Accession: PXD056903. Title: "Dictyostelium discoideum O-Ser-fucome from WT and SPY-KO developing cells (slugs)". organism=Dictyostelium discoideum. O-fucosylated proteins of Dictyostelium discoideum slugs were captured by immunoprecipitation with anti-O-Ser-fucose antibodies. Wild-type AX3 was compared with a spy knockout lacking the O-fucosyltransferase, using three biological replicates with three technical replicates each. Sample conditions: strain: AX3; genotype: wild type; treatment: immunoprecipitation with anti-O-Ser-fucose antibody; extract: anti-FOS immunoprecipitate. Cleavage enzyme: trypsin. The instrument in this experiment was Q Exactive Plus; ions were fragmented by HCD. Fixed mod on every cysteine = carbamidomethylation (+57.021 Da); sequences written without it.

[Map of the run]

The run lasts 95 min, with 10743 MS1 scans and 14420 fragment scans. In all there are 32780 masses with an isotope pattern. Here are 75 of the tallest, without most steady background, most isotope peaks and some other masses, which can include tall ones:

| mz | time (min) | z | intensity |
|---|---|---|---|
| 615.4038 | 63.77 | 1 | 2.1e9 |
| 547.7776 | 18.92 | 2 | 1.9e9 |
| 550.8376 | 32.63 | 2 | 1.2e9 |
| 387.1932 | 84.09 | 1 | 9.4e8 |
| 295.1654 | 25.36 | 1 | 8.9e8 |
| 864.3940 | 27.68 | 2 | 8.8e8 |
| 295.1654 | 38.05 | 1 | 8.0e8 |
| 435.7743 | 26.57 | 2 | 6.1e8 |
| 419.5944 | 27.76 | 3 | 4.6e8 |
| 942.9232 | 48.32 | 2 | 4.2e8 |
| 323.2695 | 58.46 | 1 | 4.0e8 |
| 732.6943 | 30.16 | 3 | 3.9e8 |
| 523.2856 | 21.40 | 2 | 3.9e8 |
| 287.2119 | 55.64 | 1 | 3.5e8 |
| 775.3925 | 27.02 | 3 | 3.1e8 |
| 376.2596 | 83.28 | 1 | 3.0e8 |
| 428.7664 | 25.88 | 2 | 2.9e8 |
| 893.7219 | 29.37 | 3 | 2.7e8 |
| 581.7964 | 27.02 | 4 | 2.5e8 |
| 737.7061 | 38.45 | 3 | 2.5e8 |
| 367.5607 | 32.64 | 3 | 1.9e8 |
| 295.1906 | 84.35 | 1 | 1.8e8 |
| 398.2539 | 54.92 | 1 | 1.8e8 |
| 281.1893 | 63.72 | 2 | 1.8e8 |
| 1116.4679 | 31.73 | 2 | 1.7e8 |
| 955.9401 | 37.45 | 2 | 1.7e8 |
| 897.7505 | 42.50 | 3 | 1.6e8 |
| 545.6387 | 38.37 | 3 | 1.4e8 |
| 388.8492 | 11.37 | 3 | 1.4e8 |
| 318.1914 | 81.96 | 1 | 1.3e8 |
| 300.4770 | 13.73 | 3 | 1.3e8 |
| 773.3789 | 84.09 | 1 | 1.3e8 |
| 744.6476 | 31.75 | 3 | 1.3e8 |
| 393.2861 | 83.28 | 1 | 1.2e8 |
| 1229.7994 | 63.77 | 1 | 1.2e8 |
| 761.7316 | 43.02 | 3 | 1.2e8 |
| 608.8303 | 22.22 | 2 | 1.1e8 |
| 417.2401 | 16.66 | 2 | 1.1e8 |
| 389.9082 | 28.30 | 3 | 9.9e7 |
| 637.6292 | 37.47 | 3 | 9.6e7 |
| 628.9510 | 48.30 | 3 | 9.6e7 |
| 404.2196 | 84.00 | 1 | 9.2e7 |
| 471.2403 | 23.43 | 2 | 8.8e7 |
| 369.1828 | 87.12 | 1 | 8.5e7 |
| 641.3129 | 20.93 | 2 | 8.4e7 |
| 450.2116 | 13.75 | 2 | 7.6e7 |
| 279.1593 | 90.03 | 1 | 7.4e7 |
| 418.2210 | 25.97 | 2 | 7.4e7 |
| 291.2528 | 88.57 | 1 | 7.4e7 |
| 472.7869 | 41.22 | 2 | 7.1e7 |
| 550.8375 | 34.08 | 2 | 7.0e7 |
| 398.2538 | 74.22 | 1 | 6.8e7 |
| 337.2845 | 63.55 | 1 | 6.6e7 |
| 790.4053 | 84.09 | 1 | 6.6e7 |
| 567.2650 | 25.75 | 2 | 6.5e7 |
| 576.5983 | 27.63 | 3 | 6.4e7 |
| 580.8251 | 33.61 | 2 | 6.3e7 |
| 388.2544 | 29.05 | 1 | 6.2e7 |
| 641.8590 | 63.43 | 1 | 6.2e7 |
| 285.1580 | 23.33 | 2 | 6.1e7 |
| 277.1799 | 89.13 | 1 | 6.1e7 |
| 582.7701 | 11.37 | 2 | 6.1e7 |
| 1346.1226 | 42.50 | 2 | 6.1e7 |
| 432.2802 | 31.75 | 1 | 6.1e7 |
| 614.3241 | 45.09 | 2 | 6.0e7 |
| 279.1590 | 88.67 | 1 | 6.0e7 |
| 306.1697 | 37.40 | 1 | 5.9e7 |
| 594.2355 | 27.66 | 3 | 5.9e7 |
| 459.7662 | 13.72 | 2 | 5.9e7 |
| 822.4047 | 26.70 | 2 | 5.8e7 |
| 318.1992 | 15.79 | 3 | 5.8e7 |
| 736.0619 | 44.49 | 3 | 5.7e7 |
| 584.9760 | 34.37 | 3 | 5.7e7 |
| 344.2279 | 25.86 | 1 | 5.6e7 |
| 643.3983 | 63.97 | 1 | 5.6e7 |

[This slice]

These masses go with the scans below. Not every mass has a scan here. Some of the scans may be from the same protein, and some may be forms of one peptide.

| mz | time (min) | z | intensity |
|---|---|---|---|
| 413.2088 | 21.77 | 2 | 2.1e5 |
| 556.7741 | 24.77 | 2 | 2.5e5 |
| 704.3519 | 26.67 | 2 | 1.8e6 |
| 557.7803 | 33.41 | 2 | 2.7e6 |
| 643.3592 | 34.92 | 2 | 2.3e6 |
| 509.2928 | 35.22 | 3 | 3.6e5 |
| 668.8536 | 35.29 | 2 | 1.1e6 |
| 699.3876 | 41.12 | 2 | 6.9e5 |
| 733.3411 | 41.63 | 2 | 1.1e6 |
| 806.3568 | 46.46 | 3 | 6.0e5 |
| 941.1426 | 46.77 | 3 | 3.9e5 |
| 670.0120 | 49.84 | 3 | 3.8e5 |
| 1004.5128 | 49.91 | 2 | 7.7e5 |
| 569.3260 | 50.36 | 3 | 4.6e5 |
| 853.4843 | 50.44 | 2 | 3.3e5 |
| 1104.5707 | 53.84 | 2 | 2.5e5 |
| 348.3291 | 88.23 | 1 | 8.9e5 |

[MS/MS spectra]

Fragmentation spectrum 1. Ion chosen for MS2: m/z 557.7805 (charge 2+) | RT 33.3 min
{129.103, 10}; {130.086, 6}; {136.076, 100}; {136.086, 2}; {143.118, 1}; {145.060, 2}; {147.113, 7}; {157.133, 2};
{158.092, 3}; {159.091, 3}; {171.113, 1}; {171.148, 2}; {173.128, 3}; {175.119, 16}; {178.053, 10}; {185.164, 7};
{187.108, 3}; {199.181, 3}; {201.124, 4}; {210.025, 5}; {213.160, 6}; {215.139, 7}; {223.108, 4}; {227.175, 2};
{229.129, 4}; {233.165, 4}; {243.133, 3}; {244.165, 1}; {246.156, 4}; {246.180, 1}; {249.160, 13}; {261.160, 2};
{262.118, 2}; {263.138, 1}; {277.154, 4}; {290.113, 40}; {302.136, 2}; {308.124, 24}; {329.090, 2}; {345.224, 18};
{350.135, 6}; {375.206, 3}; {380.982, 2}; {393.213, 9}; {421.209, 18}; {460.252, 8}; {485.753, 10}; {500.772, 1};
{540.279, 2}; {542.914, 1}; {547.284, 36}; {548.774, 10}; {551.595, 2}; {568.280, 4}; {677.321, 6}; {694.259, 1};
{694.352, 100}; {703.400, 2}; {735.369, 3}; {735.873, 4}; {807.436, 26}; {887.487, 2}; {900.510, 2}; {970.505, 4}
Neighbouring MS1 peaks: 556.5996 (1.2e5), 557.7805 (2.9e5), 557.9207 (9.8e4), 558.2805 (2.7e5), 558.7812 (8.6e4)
Peptide: GSYIFSDVAR
Reliability: confident, 99%
Protein: SD-repeat containing protein B domain-containing protein (DDB_G0269618, Q55DL3)
What each peak is: 136.076 -> Imm-Y | 694.352 -> y6 | 290.113 -> b3-H2O | 547.284 -> y5 | 807.436 -> y7 | 308.124 -> b3 | 421.209 -> b4 | 345.224 -> y3 | 175.119 -> y1 | 249.160 -> int YI-CO | 548.774 -> p-H2O^2 | 485.753 -> y8^2 | 393.213 -> a4 | 460.252 -> y4 | 677.321 -> y6-NH3 | 350.135 -> int FSD | 229.129 -> y2-NH3 | 277.154 -> int YI | 970.505 -> y8 | 246.156 -> y2 | 568.280 -> b5 | 233.165 -> int IF-CO | 158.092 -> y1-NH3 | 540.279 -> a5 | 261.160 -> int IF | 302.136 -> int SDV | 145.060 -> b2 | 143.118 -> int VA-CO | 171.113 -> int VA

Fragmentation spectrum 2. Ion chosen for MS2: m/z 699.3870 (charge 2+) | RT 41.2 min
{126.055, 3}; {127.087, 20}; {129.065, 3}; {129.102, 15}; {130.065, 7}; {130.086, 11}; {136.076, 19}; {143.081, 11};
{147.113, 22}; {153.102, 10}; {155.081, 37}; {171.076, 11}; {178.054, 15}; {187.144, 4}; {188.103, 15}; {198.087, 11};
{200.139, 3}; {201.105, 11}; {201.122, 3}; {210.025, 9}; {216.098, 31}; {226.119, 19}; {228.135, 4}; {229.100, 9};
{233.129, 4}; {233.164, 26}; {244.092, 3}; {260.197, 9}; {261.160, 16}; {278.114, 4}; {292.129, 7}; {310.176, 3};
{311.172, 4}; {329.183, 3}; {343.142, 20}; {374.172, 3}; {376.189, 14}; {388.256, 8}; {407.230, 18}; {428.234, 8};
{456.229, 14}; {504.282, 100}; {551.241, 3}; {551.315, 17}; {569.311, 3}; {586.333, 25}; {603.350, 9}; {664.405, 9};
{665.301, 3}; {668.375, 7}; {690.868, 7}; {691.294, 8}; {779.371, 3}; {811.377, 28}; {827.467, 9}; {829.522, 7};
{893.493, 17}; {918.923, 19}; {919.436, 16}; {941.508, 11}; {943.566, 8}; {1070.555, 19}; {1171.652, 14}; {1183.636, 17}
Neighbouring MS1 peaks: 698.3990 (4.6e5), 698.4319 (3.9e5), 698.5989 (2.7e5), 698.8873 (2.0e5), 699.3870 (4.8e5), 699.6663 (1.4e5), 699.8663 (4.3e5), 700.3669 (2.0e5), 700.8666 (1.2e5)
Peptide: GPAPMNLIVPPYK as its M+1 isotope
Reliability: confident, 99%
Protein: Cytochrome b-c1 complex subunit Rieske, mitochondrial (ucr, Q54NW9)
What each peak is: 504.282 -> y4 | 155.081 -> b2 | 586.333 -> y10^2 | 147.113 -> y1 | 127.087 -> a2 | 343.142 -> int PMN | 226.119 -> b3 | 136.076 -> Imm-Y | 407.230 -> y3 | 893.493 -> b9 | 129.102 -> y1-H2O | 1171.652 -> y10 | 456.229 -> int PMNL | 201.105 -> int PM-CO | 130.086 -> y1-NH3 | 229.100 -> int PM | 603.350 -> y5 | 943.566 -> y8 | 829.522 -> y7 | 228.135 -> int NL | 200.139 -> int NL-CO | 310.176 -> y2 | 569.311 -> int PMNLI

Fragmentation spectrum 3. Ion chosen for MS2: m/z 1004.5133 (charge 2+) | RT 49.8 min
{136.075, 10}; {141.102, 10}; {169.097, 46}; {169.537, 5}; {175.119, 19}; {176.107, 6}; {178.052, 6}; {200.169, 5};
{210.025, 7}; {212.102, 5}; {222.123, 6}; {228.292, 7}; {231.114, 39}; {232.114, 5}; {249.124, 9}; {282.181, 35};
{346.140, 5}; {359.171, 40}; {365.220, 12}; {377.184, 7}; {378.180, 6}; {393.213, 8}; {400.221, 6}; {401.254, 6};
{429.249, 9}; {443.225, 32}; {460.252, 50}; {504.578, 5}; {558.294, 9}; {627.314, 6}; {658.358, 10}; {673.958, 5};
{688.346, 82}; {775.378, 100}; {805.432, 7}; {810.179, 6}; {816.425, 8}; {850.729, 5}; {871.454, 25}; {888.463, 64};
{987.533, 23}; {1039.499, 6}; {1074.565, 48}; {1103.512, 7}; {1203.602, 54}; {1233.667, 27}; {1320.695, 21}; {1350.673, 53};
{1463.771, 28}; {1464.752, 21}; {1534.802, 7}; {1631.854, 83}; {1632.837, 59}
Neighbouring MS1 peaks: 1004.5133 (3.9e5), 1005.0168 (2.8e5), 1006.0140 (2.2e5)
Peptide: FTQPALFESVLSPMPSTR
Reliability: confident, 99%
Protein: SD-repeat containing protein B domain-containing protein (DDB_G0269618, Q55DL3)
What each peak is: 775.378 -> y7 | 1631.854 -> y15 | 688.346 -> y6 | 888.463 -> y8 | 1203.602 -> y11 | 1350.673 -> y12 | 460.252 -> y4 | 1074.565 -> y10 | 169.097 -> int PA | 359.171 -> b3-H2O | 231.114 -> b2-H2O | 282.181 -> int PAL | 443.225 -> y4-NH3 | 1463.771 -> y13 | 1233.667 -> b11 | 871.454 -> y16-H2O^2 | 987.533 -> y9 | 1320.695 -> b12 | 175.119 -> y1 | 141.102 -> int PA-CO | 658.358 -> b6 | 558.294 -> int PALFE | 429.249 -> int PALF | 249.124 -> b2 | 816.425 -> y15^2 | 1534.802 -> y14 | 805.432 -> b7 | 377.184 -> b3

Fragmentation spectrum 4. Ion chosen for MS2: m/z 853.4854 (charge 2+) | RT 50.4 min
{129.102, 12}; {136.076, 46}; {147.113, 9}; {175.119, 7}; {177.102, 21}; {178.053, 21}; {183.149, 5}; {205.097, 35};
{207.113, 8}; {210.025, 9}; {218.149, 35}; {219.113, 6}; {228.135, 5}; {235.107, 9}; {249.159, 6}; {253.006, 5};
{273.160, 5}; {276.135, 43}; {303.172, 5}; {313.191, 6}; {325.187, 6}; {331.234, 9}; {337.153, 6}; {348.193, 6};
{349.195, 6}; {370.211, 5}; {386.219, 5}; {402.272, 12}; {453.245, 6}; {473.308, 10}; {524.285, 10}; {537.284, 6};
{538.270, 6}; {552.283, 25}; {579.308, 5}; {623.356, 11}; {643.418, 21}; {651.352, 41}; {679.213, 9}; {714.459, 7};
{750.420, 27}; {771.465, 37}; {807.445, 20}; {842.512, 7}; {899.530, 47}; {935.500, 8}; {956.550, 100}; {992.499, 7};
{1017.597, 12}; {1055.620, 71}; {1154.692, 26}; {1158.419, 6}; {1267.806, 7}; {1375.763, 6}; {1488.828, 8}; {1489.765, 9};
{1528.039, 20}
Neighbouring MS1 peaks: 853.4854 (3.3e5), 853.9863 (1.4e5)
Peptide: GFAYLVVGGAGAGLAAIAK
Reliability: confident, 99%
Protein: Cytochrome b-c1 complex subunit Rieske, mitochondrial (ucr, Q54NW9)
What each peak is: 956.550 -> y12 | 1055.620 -> y13 | 899.530 -> y11 | 136.076 -> Imm-Y | 276.135 -> b3 | 651.352 -> b6 | 771.465 -> y9 | 205.097 -> b2 | 218.149 -> y2 | 750.420 -> b7 | 1154.692 -> y14 | 552.283 -> b5 | 643.418 -> y7 | 177.102 -> a2 | 807.445 -> b8 | 402.272 -> y4 | 129.102 -> y1-H2O | 623.356 -> a6 | 524.285 -> a5 | 473.308 -> y5 | 331.234 -> y3 | 147.113 -> y1 | 235.107 -> int AY | 1488.828 -> b17 | 935.500 -> b10 | 207.113 -> int AY-CO | 842.512 -> y10 | 714.459 -> y8 | 219.113 -> int FA | 348.193 -> int AYL

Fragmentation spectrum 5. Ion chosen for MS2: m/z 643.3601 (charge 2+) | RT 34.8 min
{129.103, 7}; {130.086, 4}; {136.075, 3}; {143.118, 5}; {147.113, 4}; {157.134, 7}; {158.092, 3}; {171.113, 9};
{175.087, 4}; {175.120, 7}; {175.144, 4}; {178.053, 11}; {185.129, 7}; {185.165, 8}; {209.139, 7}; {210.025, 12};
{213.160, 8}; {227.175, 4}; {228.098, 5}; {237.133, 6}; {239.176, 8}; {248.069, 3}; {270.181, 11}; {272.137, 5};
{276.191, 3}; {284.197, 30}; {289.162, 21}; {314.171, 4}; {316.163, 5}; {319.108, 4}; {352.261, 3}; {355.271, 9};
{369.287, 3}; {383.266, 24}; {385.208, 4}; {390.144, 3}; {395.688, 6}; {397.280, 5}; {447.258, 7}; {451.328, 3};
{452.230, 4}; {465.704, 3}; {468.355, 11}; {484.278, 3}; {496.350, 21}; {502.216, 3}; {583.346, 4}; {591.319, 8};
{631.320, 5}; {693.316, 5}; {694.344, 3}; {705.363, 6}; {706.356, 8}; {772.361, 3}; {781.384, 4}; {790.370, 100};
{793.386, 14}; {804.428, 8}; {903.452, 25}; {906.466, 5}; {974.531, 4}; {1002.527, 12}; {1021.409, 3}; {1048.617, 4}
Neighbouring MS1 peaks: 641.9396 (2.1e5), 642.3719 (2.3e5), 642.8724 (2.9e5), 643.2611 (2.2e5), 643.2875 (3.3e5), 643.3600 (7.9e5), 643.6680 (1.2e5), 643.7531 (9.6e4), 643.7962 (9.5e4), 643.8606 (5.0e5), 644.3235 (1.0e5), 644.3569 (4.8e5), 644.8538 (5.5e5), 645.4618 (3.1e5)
Peptide: LGIVLPSTTDNR
Reliability: confident, 99%
Protein: SD-repeat containing protein B domain-containing protein (DDB_G0269618, Q55DL3)
What each peak is: 790.370 -> y7 | 284.197 -> b3 | 903.452 -> y8 | 383.266 -> b4 | 496.350 -> b5 | 289.162 -> y2 | 1002.527 -> y9 | 270.181 -> int GIV | 468.355 -> a5 | 171.113 -> b2 | 355.271 -> a4 | 213.160 -> int IV | 185.165 -> int IV-CO | 175.120 -> y1 | 395.688 -> y7^2 | 272.137 -> y2-NH3 | 693.316 -> y6 | 143.118 -> a2 | 452.230 -> y8^2 | 502.216 -> int PSTTD | 158.092 -> y1-NH3 | 772.361 -> y7-H2O

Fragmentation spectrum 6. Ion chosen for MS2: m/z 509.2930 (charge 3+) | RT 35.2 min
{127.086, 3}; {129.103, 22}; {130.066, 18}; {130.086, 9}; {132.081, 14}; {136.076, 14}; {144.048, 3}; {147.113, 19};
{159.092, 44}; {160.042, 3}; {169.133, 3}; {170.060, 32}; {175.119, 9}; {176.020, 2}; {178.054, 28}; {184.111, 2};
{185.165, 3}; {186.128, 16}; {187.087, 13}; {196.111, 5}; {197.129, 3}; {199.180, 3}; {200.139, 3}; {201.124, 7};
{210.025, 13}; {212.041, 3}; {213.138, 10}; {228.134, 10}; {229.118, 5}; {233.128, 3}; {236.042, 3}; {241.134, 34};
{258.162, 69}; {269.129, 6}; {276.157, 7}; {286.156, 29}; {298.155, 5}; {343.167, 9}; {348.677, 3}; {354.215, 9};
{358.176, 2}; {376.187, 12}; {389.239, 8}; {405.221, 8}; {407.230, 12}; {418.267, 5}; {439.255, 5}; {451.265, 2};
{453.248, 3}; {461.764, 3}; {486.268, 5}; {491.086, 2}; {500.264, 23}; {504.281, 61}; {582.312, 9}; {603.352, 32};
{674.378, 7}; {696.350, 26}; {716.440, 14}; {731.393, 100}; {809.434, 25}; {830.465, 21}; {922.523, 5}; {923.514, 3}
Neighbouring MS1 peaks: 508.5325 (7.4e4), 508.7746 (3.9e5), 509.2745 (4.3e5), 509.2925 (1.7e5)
Peptide: KGPAPMNLIVPPYK as its M+1 isotope
Reliability: confident, 99%
Protein: Cytochrome b-c1 complex subunit Rieske, mitochondrial (ucr, Q54NW9)
What each peak is: 504.281 -> y4 | 603.352 -> y5 | 696.350 -> b7 | 809.434 -> b8 | 129.103 -> y1-H2O | 147.113 -> y1 | 716.440 -> y6 | 136.076 -> Imm-Y | 407.230 -> y3 | 130.086 -> y1-NH3 | 354.215 -> b4 | 582.312 -> b6 | 405.221 -> b8^2 | 922.523 -> b9 | 453.248 -> b9-NH3^2 | 461.764 -> b9^2 | 348.677 -> b7^2 | 451.265 -> b5 | 358.176 -> int PPY

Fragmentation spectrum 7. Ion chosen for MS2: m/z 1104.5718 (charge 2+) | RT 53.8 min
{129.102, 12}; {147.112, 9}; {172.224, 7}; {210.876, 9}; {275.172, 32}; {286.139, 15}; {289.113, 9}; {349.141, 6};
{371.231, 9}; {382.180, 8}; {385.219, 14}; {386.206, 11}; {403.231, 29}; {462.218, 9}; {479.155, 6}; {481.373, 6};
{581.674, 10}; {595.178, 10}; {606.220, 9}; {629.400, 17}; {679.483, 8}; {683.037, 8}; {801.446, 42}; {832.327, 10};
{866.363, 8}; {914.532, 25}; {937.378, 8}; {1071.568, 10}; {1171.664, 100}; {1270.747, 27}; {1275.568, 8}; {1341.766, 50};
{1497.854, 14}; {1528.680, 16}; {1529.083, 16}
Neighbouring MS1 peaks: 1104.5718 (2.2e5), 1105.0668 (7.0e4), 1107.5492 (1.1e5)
Peptide: SSNYNGSGVAVGSIIGDLIQGAK as its M+1 isotope
Reliability: confident, 99%
Protein: Secreted protein A (p17, O77257)
What each peak is: 1171.664 -> y12 | 1341.766 -> y14 | 801.446 -> y8 | 275.172 -> y3 | 403.231 -> y4 | 1270.747 -> y13 | 914.532 -> y9 | 629.400 -> y6 | 286.139 -> int IGD | 385.219 -> y4-H2O | 1497.854 -> y16 | 129.102 -> y1-H2O | 386.206 -> y4-NH3 | 606.220 -> b6-NH3 | 289.113 -> b3 | 371.231 -> int GSII | 147.112 -> y1 | 866.363 -> b9

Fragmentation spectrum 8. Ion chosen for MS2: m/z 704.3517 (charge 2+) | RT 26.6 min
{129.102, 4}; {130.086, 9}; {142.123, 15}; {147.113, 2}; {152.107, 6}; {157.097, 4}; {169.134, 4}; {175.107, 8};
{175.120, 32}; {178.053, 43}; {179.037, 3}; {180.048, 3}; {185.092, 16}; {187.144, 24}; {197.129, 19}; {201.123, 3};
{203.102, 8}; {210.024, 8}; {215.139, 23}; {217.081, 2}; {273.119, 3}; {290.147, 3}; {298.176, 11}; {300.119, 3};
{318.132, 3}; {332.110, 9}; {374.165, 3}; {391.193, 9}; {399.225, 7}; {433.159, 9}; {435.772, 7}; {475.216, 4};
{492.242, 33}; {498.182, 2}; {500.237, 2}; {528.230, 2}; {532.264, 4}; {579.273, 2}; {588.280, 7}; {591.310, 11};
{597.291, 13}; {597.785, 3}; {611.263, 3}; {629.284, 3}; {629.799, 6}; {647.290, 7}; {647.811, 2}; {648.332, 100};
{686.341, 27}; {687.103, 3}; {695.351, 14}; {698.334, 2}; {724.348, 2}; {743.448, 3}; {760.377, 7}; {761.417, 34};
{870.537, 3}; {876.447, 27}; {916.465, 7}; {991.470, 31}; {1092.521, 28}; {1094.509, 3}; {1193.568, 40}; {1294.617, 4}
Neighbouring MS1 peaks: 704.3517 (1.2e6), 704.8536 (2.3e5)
Peptide: LTTTDDIGVTTDR
Reliability: confident, 99%
Protein: SD-repeat containing protein B domain-containing protein (DDB_G0269618, Q55DL3)
What each peak is: 648.332 -> y6 | 1193.568 -> y11 | 761.417 -> y7 | 492.242 -> y4 | 175.120 -> y1 | 991.470 -> y9 | 1092.521 -> y10 | 876.447 -> y8 | 187.144 -> a2 | 215.139 -> b2 | 197.129 -> b2-H2O | 185.092 -> int TT-H2O | 695.351 -> p-H2O^2 | 597.291 -> y11^2 | 591.310 -> y5 | 298.176 -> b3-H2O | 391.193 -> y3 | 433.159 -> int TTDD | 332.110 -> int TDD | 203.102 -> int TT | 175.107 -> int TT-CO | 647.290 -> b6 | 588.280 -> y11-H2O^2 | 760.377 -> b7 | 399.225 -> b4-H2O | 916.465 -> b9 | 129.102 -> int GV-CO | 157.097 -> int GV | 475.216 -> y4-NH3 | 532.264 -> b5 | 1294.617 -> y12 | 629.284 -> b6-H2O | 201.123 -> int VT | 374.165 -> y3-NH3 | 300.119 -> int TTD-H2O | 273.119 -> y2-NH3 | 318.132 -> int TTD | 290.147 -> y2 | 647.811 -> y12^2 | 217.081 -> int TD

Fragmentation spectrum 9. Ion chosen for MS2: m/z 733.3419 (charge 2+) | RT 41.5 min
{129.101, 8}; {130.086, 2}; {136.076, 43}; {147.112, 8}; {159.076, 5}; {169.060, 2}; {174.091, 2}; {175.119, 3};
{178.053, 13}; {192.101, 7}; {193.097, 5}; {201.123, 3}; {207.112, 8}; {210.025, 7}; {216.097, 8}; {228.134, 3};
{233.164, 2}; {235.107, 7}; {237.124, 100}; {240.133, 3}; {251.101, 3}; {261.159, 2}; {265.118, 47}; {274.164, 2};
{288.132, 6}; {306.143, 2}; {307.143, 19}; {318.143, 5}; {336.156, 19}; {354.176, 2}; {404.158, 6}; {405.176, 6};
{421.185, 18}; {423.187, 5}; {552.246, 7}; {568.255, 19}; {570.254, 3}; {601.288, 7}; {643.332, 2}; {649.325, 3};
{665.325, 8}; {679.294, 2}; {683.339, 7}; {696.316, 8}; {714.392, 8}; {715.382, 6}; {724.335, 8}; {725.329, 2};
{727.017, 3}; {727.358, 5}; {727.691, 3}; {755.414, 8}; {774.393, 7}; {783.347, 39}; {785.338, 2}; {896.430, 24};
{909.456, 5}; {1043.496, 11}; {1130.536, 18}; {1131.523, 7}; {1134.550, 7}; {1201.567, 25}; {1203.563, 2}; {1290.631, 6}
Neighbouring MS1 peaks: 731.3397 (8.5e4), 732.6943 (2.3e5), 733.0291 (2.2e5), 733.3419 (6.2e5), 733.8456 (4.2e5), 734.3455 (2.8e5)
Peptide: TYASFLSQFNCK
Reliability: confident, 99%
Protein: SD-repeat containing protein B domain-containing protein (DDB_G0269618, Q55DL3)
What each peak is: 237.124 -> a2 | 265.118 -> b2 | 136.076 -> Imm-Y | 783.347 -> y6 | 1201.567 -> y10 | 896.430 -> y7 | 336.156 -> b3 | 568.255 -> y4 | 307.143 -> y2 | 421.185 -> y3 | 1130.536 -> y9 | 1043.496 -> y8 | 724.335 -> p-H2O^2 | 216.097 -> int SQ | 129.101 -> y1-H2O | 207.112 -> int YA-CO | 147.112 -> y1 | 696.316 -> y5 | 665.325 -> b6-H2O | 235.107 -> int YA | 552.246 -> b5-H2O | 683.339 -> b6 | 601.288 -> y10^2 | 404.158 -> y3-NH3 | 288.132 -> int ASF-H2O | 405.176 -> b4-H2O | 318.143 -> b3-H2O | 423.187 -> b4 | 159.076 -> int AS | 570.254 -> b5 | 201.123 -> int LS | 679.294 -> y5-NH3 | 306.143 -> int ASF | 130.086 -> y1-NH3 | 233.164 -> int FL-CO | 261.159 -> int FL

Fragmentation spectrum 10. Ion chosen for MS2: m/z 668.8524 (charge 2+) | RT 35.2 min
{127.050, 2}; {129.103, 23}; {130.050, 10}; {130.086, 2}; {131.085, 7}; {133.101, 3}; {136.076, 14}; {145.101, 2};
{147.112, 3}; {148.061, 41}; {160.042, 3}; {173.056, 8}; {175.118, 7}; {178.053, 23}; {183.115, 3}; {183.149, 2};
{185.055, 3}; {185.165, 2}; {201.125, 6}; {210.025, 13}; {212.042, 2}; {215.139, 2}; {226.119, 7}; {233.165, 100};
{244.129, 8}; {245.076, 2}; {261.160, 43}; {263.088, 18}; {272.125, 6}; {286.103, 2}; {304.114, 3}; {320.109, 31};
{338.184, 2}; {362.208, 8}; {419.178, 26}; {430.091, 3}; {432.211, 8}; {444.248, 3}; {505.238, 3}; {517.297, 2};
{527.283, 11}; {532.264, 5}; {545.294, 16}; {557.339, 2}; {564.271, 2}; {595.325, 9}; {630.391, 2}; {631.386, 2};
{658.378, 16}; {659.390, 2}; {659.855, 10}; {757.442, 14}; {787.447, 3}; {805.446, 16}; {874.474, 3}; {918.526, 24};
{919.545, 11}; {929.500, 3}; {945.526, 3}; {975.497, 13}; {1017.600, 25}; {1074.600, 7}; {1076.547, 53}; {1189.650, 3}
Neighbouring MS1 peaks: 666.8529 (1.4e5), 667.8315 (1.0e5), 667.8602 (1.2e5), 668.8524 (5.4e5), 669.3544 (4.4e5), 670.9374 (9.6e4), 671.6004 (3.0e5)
Peptide: FITSDKIIVGDE
Reliability: confident, 99%
Protein: Cytochrome b-c1 complex subunit Rieske, mitochondrial (ucr, Q54NW9)
What each peak is: 233.165 -> a2 | 1076.547 -> y10 | 261.160 -> b2 | 148.061 -> y1 | 320.109 -> y3 | 419.178 -> y4 | 1017.600 -> b9 | 918.526 -> b8 | 263.088 -> y2 | 805.446 -> b7 | 975.497 -> y9 | 659.855 -> p-H2O^2 | 130.050 -> y1-H2O | 595.325 -> b11^2 | 244.129 -> int DK | 362.208 -> b3 | 173.056 -> int GD | 432.211 -> int TSDK | 272.125 -> int VGD | 532.264 -> y5 | 1189.650 -> b11 | 304.114 -> int TSD | 444.248 -> int SDKI | 286.103 -> int TSD-H2O | 564.271 -> b5 | 215.139 -> int IT | 245.076 -> y2-H2O

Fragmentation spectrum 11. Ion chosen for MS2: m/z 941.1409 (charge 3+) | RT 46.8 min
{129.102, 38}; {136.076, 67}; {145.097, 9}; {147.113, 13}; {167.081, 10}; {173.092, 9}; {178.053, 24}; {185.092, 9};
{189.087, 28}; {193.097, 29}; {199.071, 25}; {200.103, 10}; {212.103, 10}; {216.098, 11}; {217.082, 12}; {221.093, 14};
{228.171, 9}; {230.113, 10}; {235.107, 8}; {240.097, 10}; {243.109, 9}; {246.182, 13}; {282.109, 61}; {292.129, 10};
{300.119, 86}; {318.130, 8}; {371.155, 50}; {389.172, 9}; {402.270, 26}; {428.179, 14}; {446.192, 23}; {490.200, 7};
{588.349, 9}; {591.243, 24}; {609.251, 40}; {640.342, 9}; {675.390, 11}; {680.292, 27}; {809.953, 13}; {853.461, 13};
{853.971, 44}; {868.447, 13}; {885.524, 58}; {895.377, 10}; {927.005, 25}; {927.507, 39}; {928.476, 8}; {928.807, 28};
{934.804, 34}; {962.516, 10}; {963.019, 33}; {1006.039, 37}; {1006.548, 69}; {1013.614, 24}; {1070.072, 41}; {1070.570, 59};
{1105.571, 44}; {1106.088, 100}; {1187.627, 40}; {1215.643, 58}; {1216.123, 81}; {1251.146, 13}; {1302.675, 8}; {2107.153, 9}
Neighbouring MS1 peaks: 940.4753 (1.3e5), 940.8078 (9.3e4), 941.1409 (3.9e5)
Peptide: DTTAGYAQSAFSTYNQVKPLSWGVVK as its M+3 isotope
Reliability: confident, 99%
Protein: SD-repeat containing protein B domain-containing protein (DDB_G0269618, Q55DL3)
What each peak is: 300.119 -> b3-H2O | 1006.548 -> y18^2 iso1 | 136.076 -> Imm-Y | 1070.570 -> y19^2 iso1 | 885.524 -> y8 | 1215.643 -> y22^2 | 371.155 -> b4-H2O | 1105.571 -> y20^2 | 1070.072 -> y19^2 | 609.251 -> b6 | 927.507 -> y16^2 iso1 | 129.102 -> y1-H2O | 1006.039 -> y18^2 | 963.019 -> y17^2 iso1 | 193.097 -> int GY-CO | 189.087 -> a2 | 680.292 -> b7 | 402.270 -> y4 | 927.005 -> y16^2 | 199.071 -> b2-H2O | 1013.614 -> y9 | 591.243 -> b6-H2O | 446.192 -> b5 | 428.179 -> b5-H2O | 221.093 -> int GY | 1251.146 -> y23^2 | 147.113 -> y1 | 853.461 -> y15^2 | 246.182 -> y2 | 809.953 -> y14^2 | 217.082 -> b2 | 675.390 -> y6 | 216.098 -> int QS | 212.103 -> int TAG-H2O | 230.113 -> int TAG | 200.103 -> int AQ | 962.516 -> y17^2 | 292.129 -> int AGY | 895.377 -> b9 | 228.171 -> y2-H2O | 145.097 -> int TA-CO | 173.092 -> int TA | 389.172 -> b4 | 243.109 -> int NQ | 588.349 -> y5 | 235.107 -> int YA | 318.130 -> b3

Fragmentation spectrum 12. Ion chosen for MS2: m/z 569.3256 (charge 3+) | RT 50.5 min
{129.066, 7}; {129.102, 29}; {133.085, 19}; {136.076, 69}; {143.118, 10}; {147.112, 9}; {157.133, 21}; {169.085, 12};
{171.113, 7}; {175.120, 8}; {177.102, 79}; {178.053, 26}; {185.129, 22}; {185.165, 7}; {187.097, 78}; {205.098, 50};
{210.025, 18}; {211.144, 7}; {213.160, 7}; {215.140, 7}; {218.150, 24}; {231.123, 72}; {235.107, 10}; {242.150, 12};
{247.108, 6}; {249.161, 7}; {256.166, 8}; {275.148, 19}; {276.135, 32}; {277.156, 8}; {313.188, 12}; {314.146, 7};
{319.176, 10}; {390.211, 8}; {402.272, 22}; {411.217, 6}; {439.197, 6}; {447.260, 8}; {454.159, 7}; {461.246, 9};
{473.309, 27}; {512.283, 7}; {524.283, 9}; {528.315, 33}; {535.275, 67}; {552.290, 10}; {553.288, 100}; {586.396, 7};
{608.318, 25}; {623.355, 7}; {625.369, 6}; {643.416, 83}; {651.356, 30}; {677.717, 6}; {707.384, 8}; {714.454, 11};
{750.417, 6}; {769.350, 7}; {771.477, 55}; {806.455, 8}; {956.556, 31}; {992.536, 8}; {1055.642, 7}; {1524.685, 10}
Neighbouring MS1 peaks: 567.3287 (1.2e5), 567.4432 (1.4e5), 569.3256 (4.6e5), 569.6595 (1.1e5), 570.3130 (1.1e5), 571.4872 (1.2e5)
Same neutral mass as scan 4, at another charge and at about the same time. Shared peaks include that scan's y1, y2, y4, y5, y7, y8, y9 and y12.
Peptide: GFAYLVVGGAGAGLAAIAK
Reliability: confident, 99%
Protein: Cytochrome b-c1 complex subunit Rieske, mitochondrial (ucr, Q54NW9)
What each peak is: 643.416 -> y7 | 177.102 -> a2 | 136.076 -> Imm-Y | 771.477 -> y9 | 205.098 -> b2 | 528.315 -> y13^2 | 276.135 -> b3 | 956.556 -> y12 | 651.356 -> b6 | 129.102 -> y1-H2O | 473.309 -> y5 | 218.150 -> y2 | 185.129 -> int LA | 402.272 -> y4 | 157.133 -> int LA-CO | 242.150 -> int AGL | 313.188 -> int VVGG | 714.454 -> y8 | 552.290 -> b5 | 235.107 -> int AY | 143.118 -> int GL-CO | 147.112 -> y1 | 447.260 -> int AYLV | 277.156 -> int YL | 256.166 -> int VVG | 992.536 -> b11 | 213.160 -> int LV | 185.165 -> int LV-CO | 586.396 -> y6 | 171.113 -> int GL | 623.355 -> a6 | 129.066 -> int GA | 249.161 -> int YL-CO | 439.197 -> b4 | 750.417 -> b7

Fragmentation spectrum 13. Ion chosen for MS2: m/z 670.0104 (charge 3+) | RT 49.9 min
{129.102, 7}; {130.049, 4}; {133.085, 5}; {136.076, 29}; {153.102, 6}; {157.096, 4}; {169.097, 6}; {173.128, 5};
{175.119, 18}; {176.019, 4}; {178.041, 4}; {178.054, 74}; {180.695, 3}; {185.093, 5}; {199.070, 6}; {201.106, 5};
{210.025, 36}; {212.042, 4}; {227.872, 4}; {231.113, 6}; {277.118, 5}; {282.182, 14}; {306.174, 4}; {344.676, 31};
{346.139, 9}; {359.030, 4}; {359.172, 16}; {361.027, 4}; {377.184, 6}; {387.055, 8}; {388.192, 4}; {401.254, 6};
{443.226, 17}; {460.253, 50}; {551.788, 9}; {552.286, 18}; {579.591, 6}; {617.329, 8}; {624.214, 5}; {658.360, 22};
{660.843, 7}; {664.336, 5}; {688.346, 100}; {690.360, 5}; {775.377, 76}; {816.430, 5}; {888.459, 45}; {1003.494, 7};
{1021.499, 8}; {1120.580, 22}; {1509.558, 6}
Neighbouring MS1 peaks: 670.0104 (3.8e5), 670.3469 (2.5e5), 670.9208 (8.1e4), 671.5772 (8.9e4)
The same neutral mass as scan 3, in a different charge state and at about the same time. The peaks in common include that scan's b3, b6, y1, y4, y6, y7, y8 and y15^2.
Peptide: FTQPALFESVLSPMPSTR
Reliability: fairly confident, 90%
Protein: SD-repeat containing protein B domain-containing protein (DDB_G0269618, Q55DL3)
What each peak is: 688.346 -> y6 | 775.377 -> y7 | 460.253 -> y4 | 888.459 -> y8 | 344.676 -> y6^2 | 1120.580 -> b10 | 658.360 -> b6 | 175.119 -> y1 | 443.226 -> y4-NH3 | 359.172 -> b3-H2O | 282.182 -> int PAL | 1021.499 -> b9 | 1003.494 -> b9-H2O | 169.097 -> int PA | 231.113 -> b2-H2O | 377.184 -> b3 | 816.430 -> y15^2 | 277.118 -> int FE | 664.336 -> p-NH3^3 | 185.093 -> int SP | 388.192 -> y7^2 | 157.096 -> int SP-CO

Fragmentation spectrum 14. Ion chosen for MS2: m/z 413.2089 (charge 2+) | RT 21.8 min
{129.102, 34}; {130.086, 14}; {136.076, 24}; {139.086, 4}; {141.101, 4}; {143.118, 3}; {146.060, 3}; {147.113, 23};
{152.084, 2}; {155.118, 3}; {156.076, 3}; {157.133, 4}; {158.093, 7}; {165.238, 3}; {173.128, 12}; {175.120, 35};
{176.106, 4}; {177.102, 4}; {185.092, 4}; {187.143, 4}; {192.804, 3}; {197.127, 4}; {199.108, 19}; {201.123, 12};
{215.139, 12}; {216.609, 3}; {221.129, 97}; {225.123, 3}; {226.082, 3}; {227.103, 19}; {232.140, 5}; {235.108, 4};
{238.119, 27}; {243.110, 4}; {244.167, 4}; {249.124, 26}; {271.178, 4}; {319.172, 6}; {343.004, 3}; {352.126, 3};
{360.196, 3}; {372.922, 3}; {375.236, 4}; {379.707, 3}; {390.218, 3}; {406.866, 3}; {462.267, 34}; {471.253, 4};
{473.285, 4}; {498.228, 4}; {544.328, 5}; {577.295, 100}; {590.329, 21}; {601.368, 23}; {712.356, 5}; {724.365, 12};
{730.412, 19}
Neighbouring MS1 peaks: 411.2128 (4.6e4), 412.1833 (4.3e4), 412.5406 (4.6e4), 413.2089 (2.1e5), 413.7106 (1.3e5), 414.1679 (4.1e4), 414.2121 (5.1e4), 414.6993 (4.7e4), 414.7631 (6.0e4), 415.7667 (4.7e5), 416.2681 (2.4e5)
Peptide: TFDSSLR
Reliability: fairly confident, 85%
Protein: FK506-binding protein 4 (fkbp4, Q54NB6)
What each peak is: 577.295 -> y5 | 221.129 -> a2 | 175.120 -> y1 | 462.267 -> y4 | 249.124 -> b2 | 724.365 -> y6 | 173.128 -> int SL-CO | 201.123 -> int SL | 158.093 -> y1-NH3 | 375.236 -> y3 | 271.178 -> y2-NH3

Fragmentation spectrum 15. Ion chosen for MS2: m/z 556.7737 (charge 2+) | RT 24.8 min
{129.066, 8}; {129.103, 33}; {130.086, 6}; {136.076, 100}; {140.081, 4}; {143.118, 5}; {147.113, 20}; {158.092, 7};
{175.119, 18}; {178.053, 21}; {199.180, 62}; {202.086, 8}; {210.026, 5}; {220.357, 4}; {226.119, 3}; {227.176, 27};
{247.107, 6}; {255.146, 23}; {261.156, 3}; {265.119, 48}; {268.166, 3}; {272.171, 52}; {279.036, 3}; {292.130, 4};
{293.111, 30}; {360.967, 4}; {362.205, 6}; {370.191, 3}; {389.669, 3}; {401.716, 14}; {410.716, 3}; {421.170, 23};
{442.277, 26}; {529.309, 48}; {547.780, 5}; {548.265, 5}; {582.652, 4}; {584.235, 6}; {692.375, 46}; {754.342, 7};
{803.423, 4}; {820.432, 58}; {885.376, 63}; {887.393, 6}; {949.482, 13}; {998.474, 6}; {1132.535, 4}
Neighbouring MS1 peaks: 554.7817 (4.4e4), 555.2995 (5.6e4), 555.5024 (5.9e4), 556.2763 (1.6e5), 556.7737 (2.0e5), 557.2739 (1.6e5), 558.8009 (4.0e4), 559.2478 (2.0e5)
Peptide: YEQYSGIPR
Reliability: confident, 99%
Protein: Rhodanese domain-containing protein (DDB_G0285079, Q54NS5)
What each peak is: 136.076 -> Imm-Y | 820.432 -> y7 | 272.171 -> y2 | 265.119 -> a2 | 529.309 -> y5 | 692.375 -> y6 | 293.111 -> b2 | 442.277 -> y4 | 255.146 -> y2-NH3 | 421.170 -> b3 | 175.119 -> y1 | 401.716 -> y7-H2O^2 | 949.482 -> y8 | 158.092 -> y1-NH3 | 584.235 -> b4 | 548.265 -> p-NH3^2 | 292.130 -> int QY | 410.716 -> y7^2 | 268.166 -> int GIP

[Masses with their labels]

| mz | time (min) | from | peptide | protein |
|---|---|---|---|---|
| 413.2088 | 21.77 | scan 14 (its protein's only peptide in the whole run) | TFDSSLR | fkbp4 (rests on one peptide) |
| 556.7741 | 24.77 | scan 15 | YEQYSGIPR | Rhodanese domain-containing protein (Q54NS5) |
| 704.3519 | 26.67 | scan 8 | LTTTDDIGVTTDR | SD-repeat containing protein B domain-containing protein (Q55DL3) |
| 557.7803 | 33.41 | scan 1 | GSYIFSDVAR | SD-repeat containing protein B domain-containing protein (Q55DL3) |
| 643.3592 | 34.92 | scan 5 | LGIVLPSTTDNR | SD-repeat containing protein B domain-containing protein (Q55DL3) |
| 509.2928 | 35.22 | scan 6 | KGPAPMNLIVPPYK as its M+1 isotope | ucr |
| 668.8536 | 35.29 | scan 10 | FITSDKIIVGDE | ucr |
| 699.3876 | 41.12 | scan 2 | GPAPMNLIVPPYK as its M+1 isotope | ucr |
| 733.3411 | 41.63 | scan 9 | TYASFLSQFNCK | SD-repeat containing protein B domain-containing protein (Q55DL3) |
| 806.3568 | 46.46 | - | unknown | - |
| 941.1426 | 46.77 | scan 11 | DTTAGYAQSAFSTYNQVKPLSWGVVK as its M+3 isotope | SD-repeat containing protein B domain-containing protein (Q55DL3) |
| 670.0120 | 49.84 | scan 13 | FTQPALFESVLSPMPSTR | SD-repeat containing protein B domain-containing protein (Q55DL3) |
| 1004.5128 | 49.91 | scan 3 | FTQPALFESVLSPMPSTR | SD-repeat containing protein B domain-containing protein (Q55DL3) |
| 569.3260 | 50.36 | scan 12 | GFAYLVVGGAGAGLAAIAK | ucr |
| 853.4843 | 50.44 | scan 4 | GFAYLVVGGAGAGLAAIAK | ucr |
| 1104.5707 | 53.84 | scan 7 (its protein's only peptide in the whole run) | SSNYNGSGVAVGSIIGDLIQGAK as its M+1 isotope | p17 (rests on one peptide) |
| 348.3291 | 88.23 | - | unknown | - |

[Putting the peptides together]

- Scans 1, 3, 5, 8, 9, 11 and 13: 6 peptides of SD-repeat containing protein B domain-containing protein (DDB_G0269618, Q55DL3). These scans cover residues 31-48, 98-109, 146-171, 302-323 and 373-385 of its 397 residues.
- Scans 2, 4, 6, 10 and 12: 4 peptides of Cytochrome b-c1 complex subunit Rieske, mitochondrial (ucr, Q54NW9). These scans cover residues 50-68 and 189-214 of its 214 residues.